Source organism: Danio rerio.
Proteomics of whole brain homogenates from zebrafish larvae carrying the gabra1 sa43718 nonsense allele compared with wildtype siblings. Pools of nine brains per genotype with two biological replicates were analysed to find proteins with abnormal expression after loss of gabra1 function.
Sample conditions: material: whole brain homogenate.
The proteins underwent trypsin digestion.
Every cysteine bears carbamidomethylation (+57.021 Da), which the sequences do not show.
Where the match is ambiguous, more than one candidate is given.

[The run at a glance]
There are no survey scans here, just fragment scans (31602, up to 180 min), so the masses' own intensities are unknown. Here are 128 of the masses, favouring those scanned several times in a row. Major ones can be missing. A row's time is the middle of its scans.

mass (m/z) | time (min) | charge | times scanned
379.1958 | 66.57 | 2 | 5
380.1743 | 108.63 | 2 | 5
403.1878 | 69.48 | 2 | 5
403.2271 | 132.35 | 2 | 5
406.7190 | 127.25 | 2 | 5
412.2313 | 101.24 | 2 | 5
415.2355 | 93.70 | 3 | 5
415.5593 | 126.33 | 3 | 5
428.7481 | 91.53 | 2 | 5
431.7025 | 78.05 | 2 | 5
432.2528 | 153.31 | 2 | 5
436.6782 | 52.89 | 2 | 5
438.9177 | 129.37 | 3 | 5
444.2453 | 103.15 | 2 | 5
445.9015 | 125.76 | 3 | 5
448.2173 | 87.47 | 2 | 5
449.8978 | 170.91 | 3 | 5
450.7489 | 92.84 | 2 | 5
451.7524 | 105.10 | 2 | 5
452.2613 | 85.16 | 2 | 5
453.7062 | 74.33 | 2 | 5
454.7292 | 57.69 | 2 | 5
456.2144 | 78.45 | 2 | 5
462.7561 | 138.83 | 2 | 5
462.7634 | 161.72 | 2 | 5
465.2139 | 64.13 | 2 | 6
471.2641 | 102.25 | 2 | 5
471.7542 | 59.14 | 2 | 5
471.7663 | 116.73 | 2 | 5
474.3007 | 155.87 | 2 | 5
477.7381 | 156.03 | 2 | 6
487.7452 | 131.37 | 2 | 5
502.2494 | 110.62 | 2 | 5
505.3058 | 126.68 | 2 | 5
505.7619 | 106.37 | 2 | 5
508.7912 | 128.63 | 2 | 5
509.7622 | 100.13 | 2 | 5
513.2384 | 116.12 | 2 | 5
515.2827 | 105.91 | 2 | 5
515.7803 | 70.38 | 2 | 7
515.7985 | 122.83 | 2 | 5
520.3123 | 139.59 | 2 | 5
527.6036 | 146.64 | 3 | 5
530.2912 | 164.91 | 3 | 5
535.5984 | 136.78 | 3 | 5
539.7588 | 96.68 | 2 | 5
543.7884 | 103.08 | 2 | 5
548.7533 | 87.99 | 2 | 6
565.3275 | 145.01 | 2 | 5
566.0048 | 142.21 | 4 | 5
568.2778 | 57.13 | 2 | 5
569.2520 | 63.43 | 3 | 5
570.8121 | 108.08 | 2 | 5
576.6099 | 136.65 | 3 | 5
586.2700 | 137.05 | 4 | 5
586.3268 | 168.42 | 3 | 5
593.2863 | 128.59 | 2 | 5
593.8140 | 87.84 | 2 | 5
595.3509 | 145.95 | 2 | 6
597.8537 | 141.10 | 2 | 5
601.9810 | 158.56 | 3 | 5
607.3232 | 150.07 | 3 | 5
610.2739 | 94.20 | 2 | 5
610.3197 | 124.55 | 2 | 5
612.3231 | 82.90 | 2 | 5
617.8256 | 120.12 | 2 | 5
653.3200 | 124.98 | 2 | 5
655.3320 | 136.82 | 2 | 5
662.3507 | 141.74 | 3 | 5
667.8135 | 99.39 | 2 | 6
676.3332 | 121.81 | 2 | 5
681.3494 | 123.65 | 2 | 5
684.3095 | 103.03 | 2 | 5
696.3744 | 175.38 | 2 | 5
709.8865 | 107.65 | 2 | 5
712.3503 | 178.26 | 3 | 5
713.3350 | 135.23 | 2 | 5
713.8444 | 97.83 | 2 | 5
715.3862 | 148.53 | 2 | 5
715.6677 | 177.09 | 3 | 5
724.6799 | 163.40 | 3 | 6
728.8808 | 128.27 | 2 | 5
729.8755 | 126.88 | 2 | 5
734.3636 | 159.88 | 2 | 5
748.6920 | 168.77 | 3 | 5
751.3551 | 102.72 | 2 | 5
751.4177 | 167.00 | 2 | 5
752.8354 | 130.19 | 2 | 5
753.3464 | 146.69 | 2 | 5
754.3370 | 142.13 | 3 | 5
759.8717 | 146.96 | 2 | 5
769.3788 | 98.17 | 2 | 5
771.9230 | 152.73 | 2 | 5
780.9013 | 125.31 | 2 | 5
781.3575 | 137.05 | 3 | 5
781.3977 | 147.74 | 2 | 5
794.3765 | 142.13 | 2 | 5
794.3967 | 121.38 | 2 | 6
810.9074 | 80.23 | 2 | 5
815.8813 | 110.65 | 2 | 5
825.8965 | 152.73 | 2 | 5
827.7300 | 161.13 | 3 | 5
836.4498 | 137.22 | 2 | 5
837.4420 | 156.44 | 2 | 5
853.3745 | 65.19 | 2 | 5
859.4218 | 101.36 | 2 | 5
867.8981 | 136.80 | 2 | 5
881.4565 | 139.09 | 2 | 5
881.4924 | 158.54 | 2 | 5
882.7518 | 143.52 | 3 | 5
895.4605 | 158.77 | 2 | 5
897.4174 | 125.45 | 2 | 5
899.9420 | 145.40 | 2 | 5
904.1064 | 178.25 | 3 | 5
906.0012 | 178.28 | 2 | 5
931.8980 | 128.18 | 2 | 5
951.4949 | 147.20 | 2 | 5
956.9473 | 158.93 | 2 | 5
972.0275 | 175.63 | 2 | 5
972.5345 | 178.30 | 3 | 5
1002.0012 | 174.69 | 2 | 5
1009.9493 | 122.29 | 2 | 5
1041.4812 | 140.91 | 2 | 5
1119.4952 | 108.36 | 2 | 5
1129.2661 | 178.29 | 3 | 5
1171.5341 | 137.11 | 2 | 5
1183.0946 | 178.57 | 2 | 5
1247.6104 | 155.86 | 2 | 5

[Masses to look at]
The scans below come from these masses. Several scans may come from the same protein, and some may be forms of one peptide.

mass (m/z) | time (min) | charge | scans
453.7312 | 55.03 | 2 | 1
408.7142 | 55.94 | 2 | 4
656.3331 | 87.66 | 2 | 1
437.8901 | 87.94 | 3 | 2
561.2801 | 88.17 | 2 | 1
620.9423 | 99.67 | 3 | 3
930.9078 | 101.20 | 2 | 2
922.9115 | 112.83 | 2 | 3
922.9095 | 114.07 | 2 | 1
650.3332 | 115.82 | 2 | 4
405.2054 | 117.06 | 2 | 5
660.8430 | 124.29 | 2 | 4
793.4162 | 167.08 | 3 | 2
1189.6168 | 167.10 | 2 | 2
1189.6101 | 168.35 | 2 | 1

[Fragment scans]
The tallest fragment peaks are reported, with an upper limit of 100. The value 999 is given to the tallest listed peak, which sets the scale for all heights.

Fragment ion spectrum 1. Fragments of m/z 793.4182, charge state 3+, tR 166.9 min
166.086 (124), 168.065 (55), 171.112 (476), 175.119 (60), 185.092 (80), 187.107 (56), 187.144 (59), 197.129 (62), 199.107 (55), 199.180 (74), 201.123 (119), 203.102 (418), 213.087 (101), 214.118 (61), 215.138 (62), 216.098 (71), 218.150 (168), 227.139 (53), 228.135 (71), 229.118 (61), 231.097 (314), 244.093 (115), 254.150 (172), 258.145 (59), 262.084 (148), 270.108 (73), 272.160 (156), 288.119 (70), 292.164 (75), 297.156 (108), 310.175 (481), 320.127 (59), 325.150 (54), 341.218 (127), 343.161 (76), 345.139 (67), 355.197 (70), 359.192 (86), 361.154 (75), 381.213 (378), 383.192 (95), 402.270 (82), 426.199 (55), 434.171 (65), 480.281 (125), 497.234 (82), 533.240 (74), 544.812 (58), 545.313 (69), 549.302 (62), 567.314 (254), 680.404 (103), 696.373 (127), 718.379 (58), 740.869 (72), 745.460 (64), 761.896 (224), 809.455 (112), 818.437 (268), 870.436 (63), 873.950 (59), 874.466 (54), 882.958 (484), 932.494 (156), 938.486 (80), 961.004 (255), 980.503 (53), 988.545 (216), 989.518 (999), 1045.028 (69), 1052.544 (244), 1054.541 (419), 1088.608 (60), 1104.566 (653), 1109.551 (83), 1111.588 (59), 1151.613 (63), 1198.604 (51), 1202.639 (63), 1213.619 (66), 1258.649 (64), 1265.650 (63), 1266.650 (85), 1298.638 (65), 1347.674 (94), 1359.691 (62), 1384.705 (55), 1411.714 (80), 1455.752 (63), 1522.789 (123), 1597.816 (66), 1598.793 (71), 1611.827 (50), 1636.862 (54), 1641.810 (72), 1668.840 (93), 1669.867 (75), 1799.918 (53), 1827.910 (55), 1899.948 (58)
Ions assigned:
310.175 y2
381.213 y3
480.281 y4
567.314 y5
680.404 y6
718.379 y12^2
1522.789 y13
761.896 y13^2
818.437 y14^2
882.958 y15^2
932.494 y16^2
961.004 y17^2
989.518 y18^2
1104.566 y20^2
171.112 b2
272.160 b3
292.164 y2-H2O
549.302 y5-H2O
873.950 y15-H2O^2
980.503 y18-H2O^2
1045.028 y19-H2O^2
254.150 b3-H2O
383.192 b4-H2O
497.234 b6-H2O
187.107 int(SV)
201.123 int(VT)
203.102 int(TE-CO)
213.087 int(TE-H2O)
214.118 int(GGV)
216.098 int(NE-CO)
228.135 int(NL)
229.118 int(VE)
231.097 int(TE)
244.093 int(NE)
258.145 int(SVA)
270.108 int(TEG-H2O)
288.119 int(TEG)
341.218 int(NLL)
343.161 int(EGGV)
345.139 int(TEGG)
First choice: AVTEGGVELSNEERNLLSVAYK
How sure: strong
Close rivals: nothing close
Protein: 14-3-3 protein beta/alpha-A (ywhaba, Q5PRD0) (or a close relative)

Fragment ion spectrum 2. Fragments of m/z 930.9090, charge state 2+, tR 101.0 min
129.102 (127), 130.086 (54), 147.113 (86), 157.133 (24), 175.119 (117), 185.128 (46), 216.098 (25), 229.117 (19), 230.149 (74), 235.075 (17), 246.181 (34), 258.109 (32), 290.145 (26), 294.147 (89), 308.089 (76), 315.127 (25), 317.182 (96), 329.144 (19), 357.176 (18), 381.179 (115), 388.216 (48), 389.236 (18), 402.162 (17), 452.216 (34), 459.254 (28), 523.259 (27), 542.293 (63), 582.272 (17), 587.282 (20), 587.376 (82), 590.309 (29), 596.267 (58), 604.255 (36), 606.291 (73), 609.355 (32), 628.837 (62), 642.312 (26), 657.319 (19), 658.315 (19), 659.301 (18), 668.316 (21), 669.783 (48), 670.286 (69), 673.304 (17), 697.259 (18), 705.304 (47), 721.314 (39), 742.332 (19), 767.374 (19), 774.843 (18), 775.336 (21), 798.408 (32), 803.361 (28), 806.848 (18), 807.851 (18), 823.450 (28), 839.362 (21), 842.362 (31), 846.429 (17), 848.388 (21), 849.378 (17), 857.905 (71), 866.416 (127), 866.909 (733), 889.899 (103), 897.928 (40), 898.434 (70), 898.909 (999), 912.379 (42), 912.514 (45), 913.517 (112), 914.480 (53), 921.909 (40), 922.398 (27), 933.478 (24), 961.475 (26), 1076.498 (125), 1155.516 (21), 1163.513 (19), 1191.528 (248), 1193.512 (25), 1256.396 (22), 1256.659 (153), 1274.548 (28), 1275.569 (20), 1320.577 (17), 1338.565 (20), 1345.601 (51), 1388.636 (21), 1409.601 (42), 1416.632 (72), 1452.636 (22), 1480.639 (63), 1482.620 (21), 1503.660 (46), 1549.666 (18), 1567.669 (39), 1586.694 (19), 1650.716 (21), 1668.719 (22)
Ions assigned:
147.113 y1
294.147 y2
381.179 y3
452.216 y4
523.259 y5
670.286 y6
185.128 b2
642.312 b6
798.408 b7
961.475 b8
1076.498 b9
1191.528 b10
596.267 b10^2
1338.565 b11
669.783 b11^2
1409.601 b12
705.304 b12^2
1480.639 b13
1567.669 b14
129.102 y1-H2O
130.086 y1-NH3
230.149 y2-CH4SO
317.182 y3-CH4SO
388.216 y4-CH4SO
459.254 y5-CH4SO
606.291 y6-CH4SO
721.314 y7-CH4SO
1155.516 y10-CH4SO
1345.601 b12-CH4SO
1416.632 b13-CH4SO
1549.666 b14-H2O
775.336 b14-H2O^2
1650.716 b15-CH4SO
157.133 a2
933.478 a8
1452.636 a13
898.909 prec-CH4SO^2
921.909 prec-H2O^2
922.398 prec-NH3^2
329.144 int(AEQ)
First choice: LAEQAERYDDM[+15.9949]AASM[+15.9949]K
How sure: very strong
Close rivals: nothing close
Protein: 14-3-3 protein beta/alpha-A (ywhaba, Q5PRD0)

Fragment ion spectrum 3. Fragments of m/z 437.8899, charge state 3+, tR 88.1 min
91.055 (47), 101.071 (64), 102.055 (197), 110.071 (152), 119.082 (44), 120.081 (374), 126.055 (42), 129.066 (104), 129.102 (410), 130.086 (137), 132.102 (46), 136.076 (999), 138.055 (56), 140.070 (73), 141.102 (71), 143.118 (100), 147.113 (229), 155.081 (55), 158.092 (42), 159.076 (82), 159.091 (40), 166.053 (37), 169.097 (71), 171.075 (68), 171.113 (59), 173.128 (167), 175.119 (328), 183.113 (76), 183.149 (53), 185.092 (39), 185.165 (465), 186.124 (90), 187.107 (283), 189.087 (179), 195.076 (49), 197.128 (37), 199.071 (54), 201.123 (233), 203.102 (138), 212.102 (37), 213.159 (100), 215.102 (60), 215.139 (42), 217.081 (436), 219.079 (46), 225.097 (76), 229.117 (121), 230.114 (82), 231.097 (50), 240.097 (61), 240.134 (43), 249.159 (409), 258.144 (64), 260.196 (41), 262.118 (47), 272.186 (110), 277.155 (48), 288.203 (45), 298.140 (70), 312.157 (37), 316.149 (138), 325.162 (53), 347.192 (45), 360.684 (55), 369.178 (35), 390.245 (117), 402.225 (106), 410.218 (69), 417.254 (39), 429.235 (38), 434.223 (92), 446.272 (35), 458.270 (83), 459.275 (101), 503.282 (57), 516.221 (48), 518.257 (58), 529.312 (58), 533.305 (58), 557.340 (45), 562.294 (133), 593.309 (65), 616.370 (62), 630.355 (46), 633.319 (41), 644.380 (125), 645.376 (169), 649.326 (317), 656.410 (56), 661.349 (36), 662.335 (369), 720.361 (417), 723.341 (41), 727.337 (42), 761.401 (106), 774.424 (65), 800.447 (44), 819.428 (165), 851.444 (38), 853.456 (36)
Ions assigned:
175.119 y1
390.245 y3
562.294 y5
649.326 y6
325.162 y6^2
720.361 y7
360.684 y7^2
819.428 y8
410.218 y8^2
518.257 y10^2
277.155 b2
158.092 y1-NH3
249.159 a2
240.134 int(VAS-H2O)
258.144 int(VAS)
298.140 int(SEV-H2O)
316.149 int(SEV)
429.235 int(LSEV)
102.055 immonium E
136.076 immonium Y
First choice: YLSEVASGDSKR
How sure: very strong
Close rivals: nothing close
Protein: 14-3-3 protein beta/alpha-A (ywhaba, Q5PRD0)

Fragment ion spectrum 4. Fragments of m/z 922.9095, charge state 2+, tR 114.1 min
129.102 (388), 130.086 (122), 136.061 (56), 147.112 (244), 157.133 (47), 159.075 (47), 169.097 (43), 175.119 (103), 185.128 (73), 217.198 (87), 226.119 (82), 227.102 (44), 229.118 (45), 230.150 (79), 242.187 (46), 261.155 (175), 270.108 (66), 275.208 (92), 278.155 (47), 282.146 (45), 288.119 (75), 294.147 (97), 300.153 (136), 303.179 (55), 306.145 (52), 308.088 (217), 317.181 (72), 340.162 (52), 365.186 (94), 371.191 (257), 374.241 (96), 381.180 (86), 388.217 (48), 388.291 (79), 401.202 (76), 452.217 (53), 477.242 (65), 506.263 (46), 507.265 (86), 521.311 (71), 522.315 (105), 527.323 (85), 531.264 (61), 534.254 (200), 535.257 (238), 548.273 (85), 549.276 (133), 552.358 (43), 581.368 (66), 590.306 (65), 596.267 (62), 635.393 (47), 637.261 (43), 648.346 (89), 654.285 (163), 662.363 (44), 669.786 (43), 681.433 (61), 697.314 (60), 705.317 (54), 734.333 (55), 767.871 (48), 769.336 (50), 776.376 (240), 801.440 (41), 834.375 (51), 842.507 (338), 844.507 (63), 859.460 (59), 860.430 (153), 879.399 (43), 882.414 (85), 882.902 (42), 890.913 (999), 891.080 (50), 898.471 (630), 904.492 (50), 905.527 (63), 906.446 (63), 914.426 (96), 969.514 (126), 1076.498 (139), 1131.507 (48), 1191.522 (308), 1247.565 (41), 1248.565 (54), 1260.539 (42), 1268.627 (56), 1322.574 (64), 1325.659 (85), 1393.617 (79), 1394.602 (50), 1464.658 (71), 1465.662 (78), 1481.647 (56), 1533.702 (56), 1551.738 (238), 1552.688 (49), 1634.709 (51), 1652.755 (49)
Relative to scan 2, the neutral mass is about 16.00 Da lighter. The peaks in common include scan 2's b2, b9, b10, b10^2, y1, y2, y3 and y4. Shifted by that mass, divided by the ion's charge: scan 2's b11 to 1322.574, b12 to 1393.617, b12^2 to 697.314, b13 to 1464.658, y6 to 654.285.
Ions assigned:
147.112 y1
294.147 y2
381.180 y3
452.217 y4
654.285 y6
769.336 y7
185.128 b2
1076.498 b9
1191.522 b10
596.267 b10^2
1322.574 b11
1393.617 b12
697.314 b12^2
1464.658 b13
129.102 y1-H2O
130.086 y1-NH3
230.150 y2-CH4SO
317.181 y3-CH4SO
388.217 y4-CH4SO
637.261 y6-NH3
1634.709 b15-CH4SO
157.133 a2
890.913 prec-CH4SO^2
1465.662 b13+i
First choice: LAEQAERYDDMAASM[+15.9949]K
How sure: moderate
Close rivals: LAEQAERYDDMASAM[+15.9949]K (very weak)
Protein: 14-3-3 protein beta/alpha-A (ywhaba, Q5PRD0), if the peptide is right

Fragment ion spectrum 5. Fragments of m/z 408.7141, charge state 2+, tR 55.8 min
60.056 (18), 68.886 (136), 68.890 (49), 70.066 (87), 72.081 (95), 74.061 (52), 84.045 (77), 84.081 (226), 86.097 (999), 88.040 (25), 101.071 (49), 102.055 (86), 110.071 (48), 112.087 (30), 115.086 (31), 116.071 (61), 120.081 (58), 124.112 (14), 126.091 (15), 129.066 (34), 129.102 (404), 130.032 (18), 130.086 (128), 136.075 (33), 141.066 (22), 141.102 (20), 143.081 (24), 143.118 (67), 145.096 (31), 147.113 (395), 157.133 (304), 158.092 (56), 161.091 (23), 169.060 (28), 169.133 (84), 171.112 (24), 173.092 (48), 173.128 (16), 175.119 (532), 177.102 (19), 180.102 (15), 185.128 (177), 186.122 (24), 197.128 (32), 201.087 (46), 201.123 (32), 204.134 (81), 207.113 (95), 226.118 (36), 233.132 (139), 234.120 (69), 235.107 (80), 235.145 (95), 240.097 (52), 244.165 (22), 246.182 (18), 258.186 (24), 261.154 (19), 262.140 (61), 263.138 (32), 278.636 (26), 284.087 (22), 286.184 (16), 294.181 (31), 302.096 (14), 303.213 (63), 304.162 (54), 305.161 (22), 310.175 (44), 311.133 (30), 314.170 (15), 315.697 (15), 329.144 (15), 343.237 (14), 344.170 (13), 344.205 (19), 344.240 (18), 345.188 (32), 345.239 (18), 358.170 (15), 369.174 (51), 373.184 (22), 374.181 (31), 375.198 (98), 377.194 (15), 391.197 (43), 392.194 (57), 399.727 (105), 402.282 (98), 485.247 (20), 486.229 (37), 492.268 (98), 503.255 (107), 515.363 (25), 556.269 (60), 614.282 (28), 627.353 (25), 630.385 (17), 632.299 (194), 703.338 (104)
Ions assigned:
175.119 y1
304.162 y2
375.198 y3
503.255 y4
632.299 y5
703.338 y6
185.128 b2
314.170 b3
158.092 y1-NH3
358.170 y3-NH3
485.247 y4-H2O
486.229 y4-NH3
614.282 y5-H2O
157.133 a2
311.133 int(AEQ-H2O)
329.144 int(AEQ)
84.045 immonium E-H2O
86.097 immonium L/I
101.071 immonium Q
102.055 immonium E
112.087 immonium R-NH3
First choice: LAEQAER
How sure: very strong
Close rivals: nothing close
Protein: 14-3-3 protein beta/alpha-A (ywhaba, Q5PRD0) (or a close relative)

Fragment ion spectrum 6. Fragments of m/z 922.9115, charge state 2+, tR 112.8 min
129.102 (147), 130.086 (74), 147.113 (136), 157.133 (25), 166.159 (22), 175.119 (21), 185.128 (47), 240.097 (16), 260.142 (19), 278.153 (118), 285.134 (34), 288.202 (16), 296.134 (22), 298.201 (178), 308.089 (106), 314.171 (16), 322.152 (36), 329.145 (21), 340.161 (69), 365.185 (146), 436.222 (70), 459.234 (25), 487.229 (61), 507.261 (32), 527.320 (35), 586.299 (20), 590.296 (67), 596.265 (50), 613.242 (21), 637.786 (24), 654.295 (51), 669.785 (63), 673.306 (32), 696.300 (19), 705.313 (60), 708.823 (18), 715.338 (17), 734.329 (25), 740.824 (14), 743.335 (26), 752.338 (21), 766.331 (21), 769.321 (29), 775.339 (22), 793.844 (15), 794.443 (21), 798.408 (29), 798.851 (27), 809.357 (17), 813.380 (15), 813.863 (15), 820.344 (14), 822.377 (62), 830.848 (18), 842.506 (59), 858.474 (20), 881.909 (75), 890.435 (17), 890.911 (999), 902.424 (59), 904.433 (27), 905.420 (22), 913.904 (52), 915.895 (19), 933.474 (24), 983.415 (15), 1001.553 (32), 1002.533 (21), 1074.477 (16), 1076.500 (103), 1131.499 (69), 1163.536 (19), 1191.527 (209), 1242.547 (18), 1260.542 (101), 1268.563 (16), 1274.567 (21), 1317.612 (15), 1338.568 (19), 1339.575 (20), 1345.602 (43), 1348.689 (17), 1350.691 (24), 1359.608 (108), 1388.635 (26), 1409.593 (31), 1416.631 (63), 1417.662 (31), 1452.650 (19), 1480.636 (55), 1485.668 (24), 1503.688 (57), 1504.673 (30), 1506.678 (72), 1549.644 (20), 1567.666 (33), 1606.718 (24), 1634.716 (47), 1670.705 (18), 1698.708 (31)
Relative to scan 2, the neutral mass is about 15.99 Da lighter. Shared peaks include that scan's b10, b10^2, b11, b11^2, b12, b13, b14 and y1. Shifted by that mass: that scan's y2 to 278.153, y3 to 365.185, y4 to 436.222, y5 to 507.261, y6 to 654.295.
Ions assigned:
147.113 y1
278.153 y2
365.185 y3
436.222 y4
507.261 y5
654.295 y6
769.321 y7
766.331 y13^2
830.848 y14^2
185.128 b2
314.171 b3
798.408 b7
1076.500 b9
1191.527 b10
596.265 b10^2
1338.568 b11
669.785 b11^2
1409.593 b12
1480.636 b13
740.824 b13^2
1567.666 b14
1698.708 b15
129.102 y1-H2O
130.086 y1-NH3
260.142 y2-H2O
590.296 y6-CH4SO
983.415 y9-CH4SO
1268.563 y11-CH4SO
734.329 y13-CH4SO^2
798.851 y14-CH4SO^2
1274.567 b11-CH4SO
1345.602 b12-CH4SO
696.300 b12-H2O^2
1416.631 b13-CH4SO
1549.644 b14-H2O
775.339 b14-H2O^2
1634.716 b15-CH4SO
157.133 a2
1163.536 a10
1452.650 a13
1670.705 a15
890.911 prec-CH4SO^2
913.904 prec-H2O^2
329.145 int(AEQ)
1339.575 b11+i
First choice: LAEQAERYDDM[+15.9949]AASMK
How sure: very strong
Close rivals: nothing close
Protein: 14-3-3 protein beta/alpha-A (ywhaba, Q5PRD0)

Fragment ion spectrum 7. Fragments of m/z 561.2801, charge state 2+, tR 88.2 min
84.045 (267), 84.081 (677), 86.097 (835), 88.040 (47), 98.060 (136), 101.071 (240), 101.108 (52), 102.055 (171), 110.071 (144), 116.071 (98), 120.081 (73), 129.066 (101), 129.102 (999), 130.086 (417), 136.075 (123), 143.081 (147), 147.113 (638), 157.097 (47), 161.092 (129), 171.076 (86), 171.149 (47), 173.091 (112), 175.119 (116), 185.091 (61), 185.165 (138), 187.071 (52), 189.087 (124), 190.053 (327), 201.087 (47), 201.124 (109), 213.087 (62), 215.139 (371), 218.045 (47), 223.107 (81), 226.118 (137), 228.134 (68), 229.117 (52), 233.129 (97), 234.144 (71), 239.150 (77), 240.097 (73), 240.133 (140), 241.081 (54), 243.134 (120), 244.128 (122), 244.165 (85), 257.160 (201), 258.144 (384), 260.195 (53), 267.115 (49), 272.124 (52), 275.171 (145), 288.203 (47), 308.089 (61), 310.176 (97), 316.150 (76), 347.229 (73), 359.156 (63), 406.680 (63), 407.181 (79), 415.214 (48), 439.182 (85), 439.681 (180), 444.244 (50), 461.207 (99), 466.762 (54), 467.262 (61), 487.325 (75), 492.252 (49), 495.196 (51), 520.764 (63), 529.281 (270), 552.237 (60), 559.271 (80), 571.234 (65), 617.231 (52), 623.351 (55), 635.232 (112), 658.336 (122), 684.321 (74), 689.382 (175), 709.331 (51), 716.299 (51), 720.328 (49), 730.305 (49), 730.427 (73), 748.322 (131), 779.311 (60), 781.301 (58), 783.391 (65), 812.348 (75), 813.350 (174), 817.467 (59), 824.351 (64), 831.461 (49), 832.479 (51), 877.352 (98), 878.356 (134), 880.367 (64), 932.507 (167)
Ions assigned:
147.113 y1
275.171 y2
487.325 y4
244.165 y4^2
689.382 y6
817.467 y7
932.507 y8
466.762 y8^2
190.053 b1
635.232 b5
748.322 b6
129.102 y1-H2O
130.086 y1-NH3
257.160 y2-H2O
258.144 y2-NH3
241.081 b2-CH4SO
571.234 b5-CH4SO
617.231 b5-H2O
684.321 b6-CH4SO
730.305 b6-H2O
783.391 b7-CH4SO
529.281 prec-CH4SO^2
316.150 int(SDL)
444.244 int(KSDL)
84.045 immonium Q-NH3
84.081 immonium K-NH3
86.097 immonium L/I
88.040 immonium D
101.071 immonium Q
101.108 immonium K
467.262 y8^2+i
First choice: [+42.0106]-M[+15.9949]DKSDLVQK
How sure: very strong
Close rivals: nothing close
Protein: 14-3-3 protein beta/alpha-A (ywhaba, Q5PRD0) (or a close relative)

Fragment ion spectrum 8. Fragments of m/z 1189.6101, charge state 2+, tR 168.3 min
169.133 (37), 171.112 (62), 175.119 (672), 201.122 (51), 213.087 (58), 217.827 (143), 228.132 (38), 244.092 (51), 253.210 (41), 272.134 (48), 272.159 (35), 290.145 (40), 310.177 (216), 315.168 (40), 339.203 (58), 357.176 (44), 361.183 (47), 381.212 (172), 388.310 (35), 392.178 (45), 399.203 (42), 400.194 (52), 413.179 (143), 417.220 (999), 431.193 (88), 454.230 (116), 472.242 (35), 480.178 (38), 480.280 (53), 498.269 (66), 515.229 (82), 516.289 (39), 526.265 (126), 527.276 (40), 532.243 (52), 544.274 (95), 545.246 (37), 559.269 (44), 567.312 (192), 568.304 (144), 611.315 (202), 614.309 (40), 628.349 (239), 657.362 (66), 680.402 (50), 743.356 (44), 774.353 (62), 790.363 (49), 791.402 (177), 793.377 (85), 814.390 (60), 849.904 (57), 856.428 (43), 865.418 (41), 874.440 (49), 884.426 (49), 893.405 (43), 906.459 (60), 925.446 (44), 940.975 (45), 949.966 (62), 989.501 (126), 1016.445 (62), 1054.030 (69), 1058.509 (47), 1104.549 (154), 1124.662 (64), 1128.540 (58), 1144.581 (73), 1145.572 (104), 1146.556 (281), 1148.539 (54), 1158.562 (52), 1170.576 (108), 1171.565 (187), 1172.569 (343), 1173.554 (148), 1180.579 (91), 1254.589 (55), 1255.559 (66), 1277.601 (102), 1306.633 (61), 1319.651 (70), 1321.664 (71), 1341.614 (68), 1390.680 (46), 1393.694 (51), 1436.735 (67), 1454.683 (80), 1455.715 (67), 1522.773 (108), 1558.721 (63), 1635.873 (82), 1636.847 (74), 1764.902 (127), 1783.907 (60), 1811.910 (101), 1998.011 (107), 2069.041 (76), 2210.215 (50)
The same neutral mass as scan 1, in a different charge state. Shared peaks include that scan's y2, y3, y4, y5, y6, y13, y18^2 and y20^2.
Ions assigned:
310.177 y2
381.212 y3
480.280 y4
567.312 y5
680.402 y6
1522.773 y13
1635.873 y14
1764.902 y15
989.501 y18^2
1054.030 y19^2
1104.549 y20^2
171.112 b2
272.159 b3
614.309 b7
743.356 b8
856.428 b9
793.377 b15^2
849.904 b16^2
1811.910 b17
906.459 b17^2
949.966 b18^2
1998.011 b19
2069.041 b20
874.440 y15-NH3^2
1145.572 y21-NH3^2
925.446 b10-H2O
1454.683 b14-NH3
940.975 b18-H2O^2
1783.907 a17
244.092 int(EGG)
400.194 int(ERN)
First choice: AVTEGGVELSNEERNLLSVAYK
How sure: very strong
Close rivals: nothing close
Protein: 14-3-3 protein beta/alpha-A (ywhaba, Q5PRD0) (or a close relative)

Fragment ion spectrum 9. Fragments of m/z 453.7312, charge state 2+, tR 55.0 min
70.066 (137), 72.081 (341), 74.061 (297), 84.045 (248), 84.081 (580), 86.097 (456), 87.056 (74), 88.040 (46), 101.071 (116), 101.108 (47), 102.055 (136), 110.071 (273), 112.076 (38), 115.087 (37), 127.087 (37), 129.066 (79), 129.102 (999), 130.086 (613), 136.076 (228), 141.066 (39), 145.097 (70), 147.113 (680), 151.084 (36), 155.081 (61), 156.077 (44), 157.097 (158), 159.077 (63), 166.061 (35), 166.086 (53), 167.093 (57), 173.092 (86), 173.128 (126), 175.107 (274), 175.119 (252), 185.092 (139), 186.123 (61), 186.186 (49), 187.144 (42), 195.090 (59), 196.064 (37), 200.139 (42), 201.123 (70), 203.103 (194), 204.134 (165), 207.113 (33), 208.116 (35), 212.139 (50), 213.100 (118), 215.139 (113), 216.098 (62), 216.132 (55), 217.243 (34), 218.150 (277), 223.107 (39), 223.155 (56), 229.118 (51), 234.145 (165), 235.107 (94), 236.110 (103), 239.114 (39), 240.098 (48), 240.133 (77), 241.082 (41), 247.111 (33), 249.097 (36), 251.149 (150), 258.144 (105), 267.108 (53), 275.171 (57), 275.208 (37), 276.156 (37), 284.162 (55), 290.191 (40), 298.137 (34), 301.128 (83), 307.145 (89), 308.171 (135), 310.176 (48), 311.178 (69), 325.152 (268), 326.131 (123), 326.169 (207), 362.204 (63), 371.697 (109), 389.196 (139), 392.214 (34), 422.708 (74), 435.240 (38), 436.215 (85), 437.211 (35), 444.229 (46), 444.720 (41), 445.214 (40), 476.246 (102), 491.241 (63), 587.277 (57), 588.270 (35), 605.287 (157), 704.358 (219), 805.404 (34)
Ions assigned:
147.113 y1
275.171 y2
362.204 y3
476.246 y4
605.287 y5
704.358 y6
805.404 y7
203.103 b2
129.102 y1-H2O
130.086 y1-NH3
258.144 y2-NH3
587.277 y5-H2O
185.092 b2-H2O
284.162 b3-H2O
74.061 a1
175.107 a2
444.720 prec-H2O^2
445.214 prec-NH3^2
72.081 immonium V
84.045 immonium E-H2O
84.081 immonium K-NH3
87.056 immonium N
101.071 immonium Q
101.108 immonium K
102.055 immonium E
First choice: TTVENSQK
How sure: very strong
Close rivals: nothing close
Protein: 14-3-3 protein beta/alpha-A (ywhaba, Q5PRD0) (or a close relative)

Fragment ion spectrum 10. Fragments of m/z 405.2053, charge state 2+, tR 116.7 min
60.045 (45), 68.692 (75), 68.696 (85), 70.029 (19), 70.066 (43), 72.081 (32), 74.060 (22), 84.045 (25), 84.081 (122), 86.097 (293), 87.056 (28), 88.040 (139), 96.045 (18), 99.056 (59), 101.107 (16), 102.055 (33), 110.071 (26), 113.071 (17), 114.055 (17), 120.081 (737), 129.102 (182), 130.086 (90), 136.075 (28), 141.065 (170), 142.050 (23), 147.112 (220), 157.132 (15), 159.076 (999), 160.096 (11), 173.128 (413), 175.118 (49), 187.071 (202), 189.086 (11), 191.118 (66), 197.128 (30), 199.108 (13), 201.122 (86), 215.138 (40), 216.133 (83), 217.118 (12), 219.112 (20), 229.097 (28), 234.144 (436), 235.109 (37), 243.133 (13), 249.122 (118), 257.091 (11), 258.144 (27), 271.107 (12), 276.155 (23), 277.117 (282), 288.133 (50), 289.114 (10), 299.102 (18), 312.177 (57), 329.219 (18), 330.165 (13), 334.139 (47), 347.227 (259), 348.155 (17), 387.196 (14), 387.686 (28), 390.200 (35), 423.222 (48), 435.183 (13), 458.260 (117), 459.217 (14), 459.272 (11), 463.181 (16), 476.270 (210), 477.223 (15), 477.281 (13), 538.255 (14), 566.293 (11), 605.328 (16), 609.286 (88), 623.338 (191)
Ions assigned:
147.112 y1
234.144 y2
347.227 y3
476.270 y4
623.338 y5
187.071 b2
334.139 b3
463.181 b4
129.102 y1-H2O
130.086 y1-NH3
216.133 y2-H2O
217.118 y2-NH3
329.219 y3-H2O
458.260 y4-H2O
605.328 y5-H2O
88.040 a1
159.076 a2
435.183 a4
173.128 int(IS-CO)
191.118 int(AF-CO)
201.122 int(IS)
215.138 int(EI-CO)
219.112 int(AF)
243.133 int(EI)
249.122 int(FE-CO)
277.117 int(FE)
330.165 int(EIS)
348.155 int(AFE)
390.200 int(FEI)
60.045 immonium S
84.045 immonium E-H2O
84.081 immonium K-NH3
86.097 immonium L/I
101.107 immonium K
102.055 immonium E
120.081 immonium F
First choice: DAFEISK
How sure: very strong
Close rivals: nothing close
Protein: 14-3-3 protein beta/alpha-A (ywhaba, Q5PRD0)

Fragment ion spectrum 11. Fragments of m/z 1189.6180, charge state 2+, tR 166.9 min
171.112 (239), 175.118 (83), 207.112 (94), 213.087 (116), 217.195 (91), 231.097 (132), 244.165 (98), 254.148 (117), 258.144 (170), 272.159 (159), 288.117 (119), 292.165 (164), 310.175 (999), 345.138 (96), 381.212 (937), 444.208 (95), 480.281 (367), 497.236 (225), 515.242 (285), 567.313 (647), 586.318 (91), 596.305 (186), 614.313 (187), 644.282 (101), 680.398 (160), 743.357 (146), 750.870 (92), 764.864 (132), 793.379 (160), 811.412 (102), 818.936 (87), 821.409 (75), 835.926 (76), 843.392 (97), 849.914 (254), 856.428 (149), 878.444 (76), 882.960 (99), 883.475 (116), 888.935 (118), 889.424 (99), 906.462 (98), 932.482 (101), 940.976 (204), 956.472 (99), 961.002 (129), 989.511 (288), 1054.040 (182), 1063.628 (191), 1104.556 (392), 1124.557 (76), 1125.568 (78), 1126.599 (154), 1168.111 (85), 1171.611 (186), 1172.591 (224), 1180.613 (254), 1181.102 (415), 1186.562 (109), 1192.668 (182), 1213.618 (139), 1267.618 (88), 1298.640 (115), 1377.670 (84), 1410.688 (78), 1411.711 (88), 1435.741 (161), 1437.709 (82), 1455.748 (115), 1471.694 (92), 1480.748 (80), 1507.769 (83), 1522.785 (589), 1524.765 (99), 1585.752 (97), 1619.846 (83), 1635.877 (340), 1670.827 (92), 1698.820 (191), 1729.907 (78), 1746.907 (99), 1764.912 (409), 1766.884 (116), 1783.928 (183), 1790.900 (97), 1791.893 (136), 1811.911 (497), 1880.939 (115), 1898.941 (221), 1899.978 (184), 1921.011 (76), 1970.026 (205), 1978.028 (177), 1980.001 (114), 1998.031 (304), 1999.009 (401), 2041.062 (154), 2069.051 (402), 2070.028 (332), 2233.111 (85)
Same neutral mass as scan 1, at another charge and at about the same time. The peaks in common include scan 1's y5, y6, y13, y15^2, y16^2, y17^2, y18^2 and y20^2.
Ions assigned:
310.175 y2
381.212 y3
480.281 y4
567.313 y5
680.398 y6
1063.628 y9
1192.668 y10
1435.741 y12
1522.785 y13
1635.877 y14
1764.912 y15
882.960 y15^2
932.482 y16^2
1921.011 y17
961.002 y17^2
1978.028 y18
989.511 y18^2
1054.040 y19^2
1104.556 y20^2
171.112 b2
272.159 b3
515.242 b6
614.313 b7
743.357 b8
856.428 b9
1186.562 b12
1471.694 b14
1585.752 b15
793.379 b15^2
1698.820 b16
849.914 b16^2
1811.911 b17
906.462 b17^2
1898.941 b18
1998.031 b19
2069.051 b20
292.165 y2-H2O
1746.907 y15-H2O
254.148 b3-H2O
497.236 b6-H2O
596.305 b7-H2O
1880.939 b18-H2O
940.976 b18-H2O^2
1980.001 b19-H2O
244.165 a3
586.318 a7
1670.827 a16
1783.928 a17
1970.026 a19
2041.062 a20
1180.613 prec-H2O^2
1181.102 prec-NH3^2
213.087 int(TE-H2O)
231.097 int(TE)
258.144 int(SVA)
288.117 int(TEG)
345.138 int(TEGG)
444.208 int(ELSN)
First choice: AVTEGGVELSNEERNLLSVAYK
How sure: very strong
Close rivals: nothing close
Protein: 14-3-3 protein beta/alpha-A (ywhaba, Q5PRD0) (or a close relative)

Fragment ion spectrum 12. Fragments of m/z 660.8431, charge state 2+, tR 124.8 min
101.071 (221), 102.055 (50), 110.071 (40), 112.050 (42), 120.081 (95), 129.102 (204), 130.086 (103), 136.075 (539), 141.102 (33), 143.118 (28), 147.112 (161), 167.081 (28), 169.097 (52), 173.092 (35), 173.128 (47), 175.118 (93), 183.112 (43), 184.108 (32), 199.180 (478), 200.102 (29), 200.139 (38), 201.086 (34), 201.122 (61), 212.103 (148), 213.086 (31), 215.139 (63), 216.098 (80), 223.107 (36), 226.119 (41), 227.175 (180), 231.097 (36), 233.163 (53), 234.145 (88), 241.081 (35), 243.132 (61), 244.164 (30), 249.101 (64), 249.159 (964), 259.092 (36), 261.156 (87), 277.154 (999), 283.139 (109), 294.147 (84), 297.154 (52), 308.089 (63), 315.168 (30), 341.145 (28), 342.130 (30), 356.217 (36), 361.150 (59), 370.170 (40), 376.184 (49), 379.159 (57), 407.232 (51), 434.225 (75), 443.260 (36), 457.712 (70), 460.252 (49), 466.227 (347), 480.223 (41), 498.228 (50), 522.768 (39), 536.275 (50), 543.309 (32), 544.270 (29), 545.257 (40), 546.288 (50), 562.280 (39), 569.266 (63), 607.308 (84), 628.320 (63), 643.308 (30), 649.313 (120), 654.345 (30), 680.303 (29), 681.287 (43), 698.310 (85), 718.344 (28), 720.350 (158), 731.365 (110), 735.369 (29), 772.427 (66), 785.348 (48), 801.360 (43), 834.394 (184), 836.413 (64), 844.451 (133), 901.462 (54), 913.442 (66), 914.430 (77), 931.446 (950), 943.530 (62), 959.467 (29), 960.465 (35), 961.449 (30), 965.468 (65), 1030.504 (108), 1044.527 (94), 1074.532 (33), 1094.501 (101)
Ions assigned:
147.112 y1
234.145 y2
434.225 y4
562.280 y5
649.313 y6
720.350 y7
834.394 y8
931.446 y9
466.227 y9^2
1044.527 y10
522.768 y10^2
277.154 b2
129.102 y1-H2O
130.086 y1-NH3
544.270 y5-H2O
545.257 y5-NH3
913.442 y9-H2O
457.712 y9-NH3^2
249.159 a2
173.092 int(AE-CO)
184.108 int(PN-CO)
199.180 int(LI-CO)
200.102 int(QA)
201.086 int(AE)
212.103 int(PN)
216.098 int(SQ)
227.175 int(LI)
283.139 int(PNA)
370.170 int(PNAS)
498.228 int(PNASQ)
569.266 int(PNASQA)
101.071 immonium Q
102.055 immonium E
136.075 immonium Y
First choice: YLIPNASQAESK
How sure: very strong
Close rivals: nothing close
Protein: 14-3-3 protein beta/alpha-A (ywhaba, Q5PRD0)

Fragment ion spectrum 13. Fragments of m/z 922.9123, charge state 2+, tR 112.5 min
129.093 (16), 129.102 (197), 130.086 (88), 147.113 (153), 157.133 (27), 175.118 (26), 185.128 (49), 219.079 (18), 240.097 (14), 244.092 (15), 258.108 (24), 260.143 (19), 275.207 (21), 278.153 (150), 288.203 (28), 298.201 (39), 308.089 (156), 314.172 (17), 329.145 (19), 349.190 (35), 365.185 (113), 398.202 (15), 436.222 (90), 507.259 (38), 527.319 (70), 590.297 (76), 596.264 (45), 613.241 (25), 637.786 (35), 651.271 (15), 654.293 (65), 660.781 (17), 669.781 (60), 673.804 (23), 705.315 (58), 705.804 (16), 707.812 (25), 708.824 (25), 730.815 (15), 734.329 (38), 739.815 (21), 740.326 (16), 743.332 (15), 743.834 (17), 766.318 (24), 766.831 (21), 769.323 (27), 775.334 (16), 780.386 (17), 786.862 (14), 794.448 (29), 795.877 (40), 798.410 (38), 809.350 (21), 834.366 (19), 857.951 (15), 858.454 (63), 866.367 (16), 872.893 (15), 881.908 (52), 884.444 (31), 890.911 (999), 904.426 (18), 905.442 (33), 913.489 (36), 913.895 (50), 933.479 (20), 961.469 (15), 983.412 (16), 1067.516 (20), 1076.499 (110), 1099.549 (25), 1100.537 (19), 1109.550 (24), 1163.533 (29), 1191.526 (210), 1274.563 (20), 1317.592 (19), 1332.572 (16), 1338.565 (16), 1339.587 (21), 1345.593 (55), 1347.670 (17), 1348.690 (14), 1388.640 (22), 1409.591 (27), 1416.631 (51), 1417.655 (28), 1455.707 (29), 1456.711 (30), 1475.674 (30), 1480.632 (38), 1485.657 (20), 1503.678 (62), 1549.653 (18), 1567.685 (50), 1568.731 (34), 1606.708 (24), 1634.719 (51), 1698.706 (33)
Same precursor as scan 6 and at about the same time. Shared peaks include that scan's b15, y1, y2, y3, y4, y5, y6 and y7.
Ions assigned:
147.113 y1
278.153 y2
365.185 y3
436.222 y4
507.259 y5
654.293 y6
769.323 y7
866.367 y15^2
185.128 b2
314.172 b3
798.410 b7
961.469 b8
1076.499 b9
1191.526 b10
596.264 b10^2
1338.565 b11
669.781 b11^2
1409.591 b12
1480.632 b13
1698.706 b15
129.102 y1-H2O
130.086 y1-NH3
260.143 y2-H2O
590.297 y6-CH4SO
983.412 y9-CH4SO
1339.587 y12-CH4SO
834.366 y15-CH4SO^2
1274.563 b11-CH4SO
660.781 b11-H2O^2
1345.593 b12-CH4SO
1416.631 b13-CH4SO
1503.678 b14-CH4SO
1549.653 b14-H2O
775.334 b14-H2O^2
1634.719 b15-CH4SO
157.133 a2
933.479 a8
1163.533 a10
890.911 prec-CH4SO^2
913.895 prec-H2O^2
329.145 int(AEQ)
First choice: LAEQAERYDDM[+15.9949]AASMK
How sure: strong
Close rivals: LAEQAERYDDM[+15.9949]ASAMK (very weak)
Protein: 14-3-3 protein beta/alpha-A (ywhaba, Q5PRD0)

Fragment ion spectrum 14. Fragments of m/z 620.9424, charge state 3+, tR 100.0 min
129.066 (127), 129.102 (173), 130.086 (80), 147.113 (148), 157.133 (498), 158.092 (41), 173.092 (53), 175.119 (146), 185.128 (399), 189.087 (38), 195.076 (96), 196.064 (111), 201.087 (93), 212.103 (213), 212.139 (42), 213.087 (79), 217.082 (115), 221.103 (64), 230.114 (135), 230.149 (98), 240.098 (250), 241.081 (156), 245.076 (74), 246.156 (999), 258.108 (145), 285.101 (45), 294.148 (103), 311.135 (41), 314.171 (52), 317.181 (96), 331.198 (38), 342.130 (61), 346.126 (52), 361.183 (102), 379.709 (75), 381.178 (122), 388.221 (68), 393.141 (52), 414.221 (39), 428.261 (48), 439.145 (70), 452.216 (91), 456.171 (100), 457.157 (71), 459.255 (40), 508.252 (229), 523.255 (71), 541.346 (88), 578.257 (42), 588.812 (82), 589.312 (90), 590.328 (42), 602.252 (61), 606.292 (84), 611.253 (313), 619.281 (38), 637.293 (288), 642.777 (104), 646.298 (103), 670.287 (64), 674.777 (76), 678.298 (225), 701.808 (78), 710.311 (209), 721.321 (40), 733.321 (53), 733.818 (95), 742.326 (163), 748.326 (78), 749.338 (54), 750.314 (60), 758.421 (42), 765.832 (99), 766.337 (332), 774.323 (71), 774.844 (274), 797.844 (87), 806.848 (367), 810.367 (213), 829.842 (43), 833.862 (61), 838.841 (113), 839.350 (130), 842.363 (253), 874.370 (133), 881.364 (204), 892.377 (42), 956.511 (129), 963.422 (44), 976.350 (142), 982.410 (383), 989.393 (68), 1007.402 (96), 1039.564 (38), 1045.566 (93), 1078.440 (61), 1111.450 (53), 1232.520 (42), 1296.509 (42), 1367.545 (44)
Same neutral mass as scan 2, in a different charge state. The peaks in common include that scan's b2, y1, y2, y3, y4, y5 and y6.
Ions assigned:
147.113 y1
294.148 y2
381.178 y3
452.216 y4
523.255 y5
670.287 y6
674.777 y11^2
774.323 y13^2
838.841 y14^2
874.370 y15^2
185.128 b2
314.171 b3
129.102 y1-H2O
130.086 y1-NH3
230.149 y2-CH4SO
317.181 y3-CH4SO
388.221 y4-CH4SO
459.255 y5-CH4SO
606.292 y6-CH4SO
721.321 y7-CH4SO
642.777 y11-CH4SO^2
742.326 y13-CH4SO^2
806.848 y14-CH4SO^2
829.842 y14-H2O^2
842.363 y15-CH4SO^2
157.133 a2
839.350 y14^2+i
First choice: LAEQAERYDDM[+15.9949]AASM[+15.9949]K
How sure: very strong
Close rivals: nothing close
Protein: 14-3-3 protein beta/alpha-A (ywhaba, Q5PRD0)

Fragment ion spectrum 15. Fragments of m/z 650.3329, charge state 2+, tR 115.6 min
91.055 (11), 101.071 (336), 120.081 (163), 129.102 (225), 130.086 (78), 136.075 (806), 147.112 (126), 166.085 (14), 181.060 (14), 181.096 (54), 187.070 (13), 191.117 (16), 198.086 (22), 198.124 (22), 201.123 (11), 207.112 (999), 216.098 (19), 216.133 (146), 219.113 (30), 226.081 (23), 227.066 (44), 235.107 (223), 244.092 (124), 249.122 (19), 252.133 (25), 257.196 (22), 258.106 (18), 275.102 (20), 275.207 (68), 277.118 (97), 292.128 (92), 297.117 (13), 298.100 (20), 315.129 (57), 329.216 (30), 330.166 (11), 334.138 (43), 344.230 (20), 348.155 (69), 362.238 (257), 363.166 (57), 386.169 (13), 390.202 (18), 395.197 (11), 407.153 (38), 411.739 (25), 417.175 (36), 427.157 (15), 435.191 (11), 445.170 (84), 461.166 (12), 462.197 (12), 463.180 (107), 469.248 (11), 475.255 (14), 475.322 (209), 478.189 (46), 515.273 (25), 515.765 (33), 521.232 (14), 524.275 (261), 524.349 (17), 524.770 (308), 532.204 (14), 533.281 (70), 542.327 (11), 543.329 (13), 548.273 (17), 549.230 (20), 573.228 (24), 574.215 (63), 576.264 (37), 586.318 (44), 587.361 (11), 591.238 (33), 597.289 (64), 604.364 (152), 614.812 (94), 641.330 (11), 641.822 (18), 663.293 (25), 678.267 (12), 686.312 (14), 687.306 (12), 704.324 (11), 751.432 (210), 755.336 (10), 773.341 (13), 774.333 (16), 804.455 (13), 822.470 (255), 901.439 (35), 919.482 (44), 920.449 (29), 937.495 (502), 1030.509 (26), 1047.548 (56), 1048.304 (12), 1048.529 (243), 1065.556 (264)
Ions assigned:
147.112 y1
275.207 y2
362.238 y3
475.322 y4
604.364 y5
751.432 y6
822.470 y7
411.739 y7^2
937.495 y8
469.248 y8^2
1065.556 y9
533.281 y9^2
614.812 y10^2
235.107 b2
363.166 b3
478.189 b4
549.230 b5
129.102 y1-H2O
130.086 y1-NH3
257.196 y2-H2O
344.230 y3-H2O
804.455 y7-H2O
919.482 y8-H2O
1047.548 y9-H2O
1048.529 y9-NH3
524.275 y9-H2O^2
524.770 y9-NH3^2
461.166 b4-NH3
532.204 b5-NH3
207.112 a2
521.232 a5
641.330 prec-H2O^2
641.822 prec-NH3^2
187.070 int(DA)
191.117 int(AF-CO)
198.124 int(SK-H2O)
201.123 int(IS)
216.098 int(QD-CO)
216.133 int(SK)
219.113 int(AF)
244.092 int(QD)
249.122 int(FE-CO)
277.118 int(FE)
292.128 int(YQ)
315.129 int(QDA)
329.216 int(ISK)
330.166 int(EIS)
334.138 int(DAF)
348.155 int(AFE)
390.202 int(FEI)
407.153 int(YQD)
462.197 int(QDAF)
463.180 int(DAFE)
101.071 immonium Q
120.081 immonium F
136.075 immonium Y
First choice: AYQDAFEISKK
How sure: very strong
Close rivals: nothing close
Protein: 14-3-3 protein beta/alpha-A (ywhaba, Q5PRD0)

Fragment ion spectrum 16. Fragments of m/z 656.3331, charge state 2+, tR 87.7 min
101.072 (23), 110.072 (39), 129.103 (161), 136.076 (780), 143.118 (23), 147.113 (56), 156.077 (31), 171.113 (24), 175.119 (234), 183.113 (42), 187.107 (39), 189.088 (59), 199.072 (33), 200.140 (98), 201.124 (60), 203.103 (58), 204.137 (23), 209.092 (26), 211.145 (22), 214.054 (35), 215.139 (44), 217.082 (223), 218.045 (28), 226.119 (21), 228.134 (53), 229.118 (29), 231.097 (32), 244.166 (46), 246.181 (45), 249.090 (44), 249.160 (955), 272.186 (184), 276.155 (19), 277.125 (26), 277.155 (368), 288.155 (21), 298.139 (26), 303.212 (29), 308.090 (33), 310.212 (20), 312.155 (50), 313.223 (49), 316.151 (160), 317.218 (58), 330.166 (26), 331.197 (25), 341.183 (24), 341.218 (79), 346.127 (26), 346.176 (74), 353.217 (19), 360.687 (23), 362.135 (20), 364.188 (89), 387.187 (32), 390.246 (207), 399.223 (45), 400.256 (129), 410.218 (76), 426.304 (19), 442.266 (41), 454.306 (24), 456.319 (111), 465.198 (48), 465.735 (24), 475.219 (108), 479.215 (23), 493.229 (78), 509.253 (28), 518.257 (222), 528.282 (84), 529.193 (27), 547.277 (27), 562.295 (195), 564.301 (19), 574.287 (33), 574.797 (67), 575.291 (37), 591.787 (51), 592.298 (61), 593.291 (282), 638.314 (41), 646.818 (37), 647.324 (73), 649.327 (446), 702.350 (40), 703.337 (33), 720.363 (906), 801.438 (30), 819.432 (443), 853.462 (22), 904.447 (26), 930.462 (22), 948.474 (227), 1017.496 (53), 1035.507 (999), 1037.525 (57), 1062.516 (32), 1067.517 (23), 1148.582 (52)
Same neutral mass as scan 3, in a different charge state and at about the same time. Shared peaks include scan 3's y3, y5, y6, y7, y7^2, y8, y8^2 and y10^2.
Ions assigned:
175.119 y1
303.212 y2
390.246 y3
562.295 y5
649.327 y6
720.363 y7
360.687 y7^2
819.432 y8
410.218 y8^2
948.474 y9
1035.507 y10
518.257 y10^2
1148.582 y11
574.797 y11^2
277.155 b2
364.188 b3
493.229 b4
592.298 b5
702.350 y7-H2O
703.337 y7-NH3
930.462 y9-H2O
465.735 y9-H2O^2
1017.496 y10-H2O
509.253 y10-H2O^2
346.176 b3-H2O
475.219 b4-H2O
574.287 b5-H2O
249.160 a2
564.301 a5
647.324 prec-H2O^2
143.118 int(VA-CO)
171.113 int(VA)
183.113 int(LS-H2O)
189.088 int(SE-CO)
199.072 int(SE-H2O)
201.124 int(LS)
217.082 int(SE)
229.118 int(EV)
298.139 int(SEV-H2O)
312.155 int(LSE-H2O)
316.151 int(SEV)
330.166 int(LSE)
387.187 int(SEVA)
136.076 immonium Y
First choice: YLSEVASGDSKR
How sure: very strong
Close rivals: nothing close
Protein: 14-3-3 protein beta/alpha-A (ywhaba, Q5PRD0)

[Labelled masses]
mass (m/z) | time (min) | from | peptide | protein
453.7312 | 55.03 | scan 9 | TTVENSQK | ywhaba (or a close relative)
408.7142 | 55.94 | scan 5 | LAEQAER | ywhaba (or a close relative)
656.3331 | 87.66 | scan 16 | YLSEVASGDSKR | ywhaba
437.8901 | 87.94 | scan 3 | YLSEVASGDSKR | ywhaba
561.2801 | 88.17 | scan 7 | [+42.0106]-M[+15.9949]DKSDLVQK | ywhaba (or a close relative)
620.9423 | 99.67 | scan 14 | LAEQAERYDDM[+15.9949]AASM[+15.9949]K | ywhaba
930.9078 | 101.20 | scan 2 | LAEQAERYDDM[+15.9949]AASM[+15.9949]K | ywhaba
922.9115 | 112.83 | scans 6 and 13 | LAEQAERYDDM[+15.9949]AASMK | ywhaba
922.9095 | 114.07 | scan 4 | LAEQAERYDDMAASM[+15.9949]K (uncertain) | ywhaba, if the peptide is right
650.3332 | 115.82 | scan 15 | AYQDAFEISKK | ywhaba
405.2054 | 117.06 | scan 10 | DAFEISK | ywhaba
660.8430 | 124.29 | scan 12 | YLIPNASQAESK | ywhaba
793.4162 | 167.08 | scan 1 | AVTEGGVELSNEERNLLSVAYK | ywhaba (or a close relative)
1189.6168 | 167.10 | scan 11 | AVTEGGVELSNEERNLLSVAYK | ywhaba (or a close relative)
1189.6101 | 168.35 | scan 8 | AVTEGGVELSNEERNLLSVAYK | ywhaba (or a close relative)

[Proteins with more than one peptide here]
- Scans 1, 2, 3, 5, 6, 7, 8, 9, 10, 11, 12, 13, 14, 15 and 16: 9 peptides of 14-3-3 protein beta/alpha-A (ywhaba, Q5PRD0). These scans cover residues 1-9, 12-49, 104-115 and 128-158 of its 244 residues. 4 of the peptides could also come from a close relative. Scan 4 may belong here too.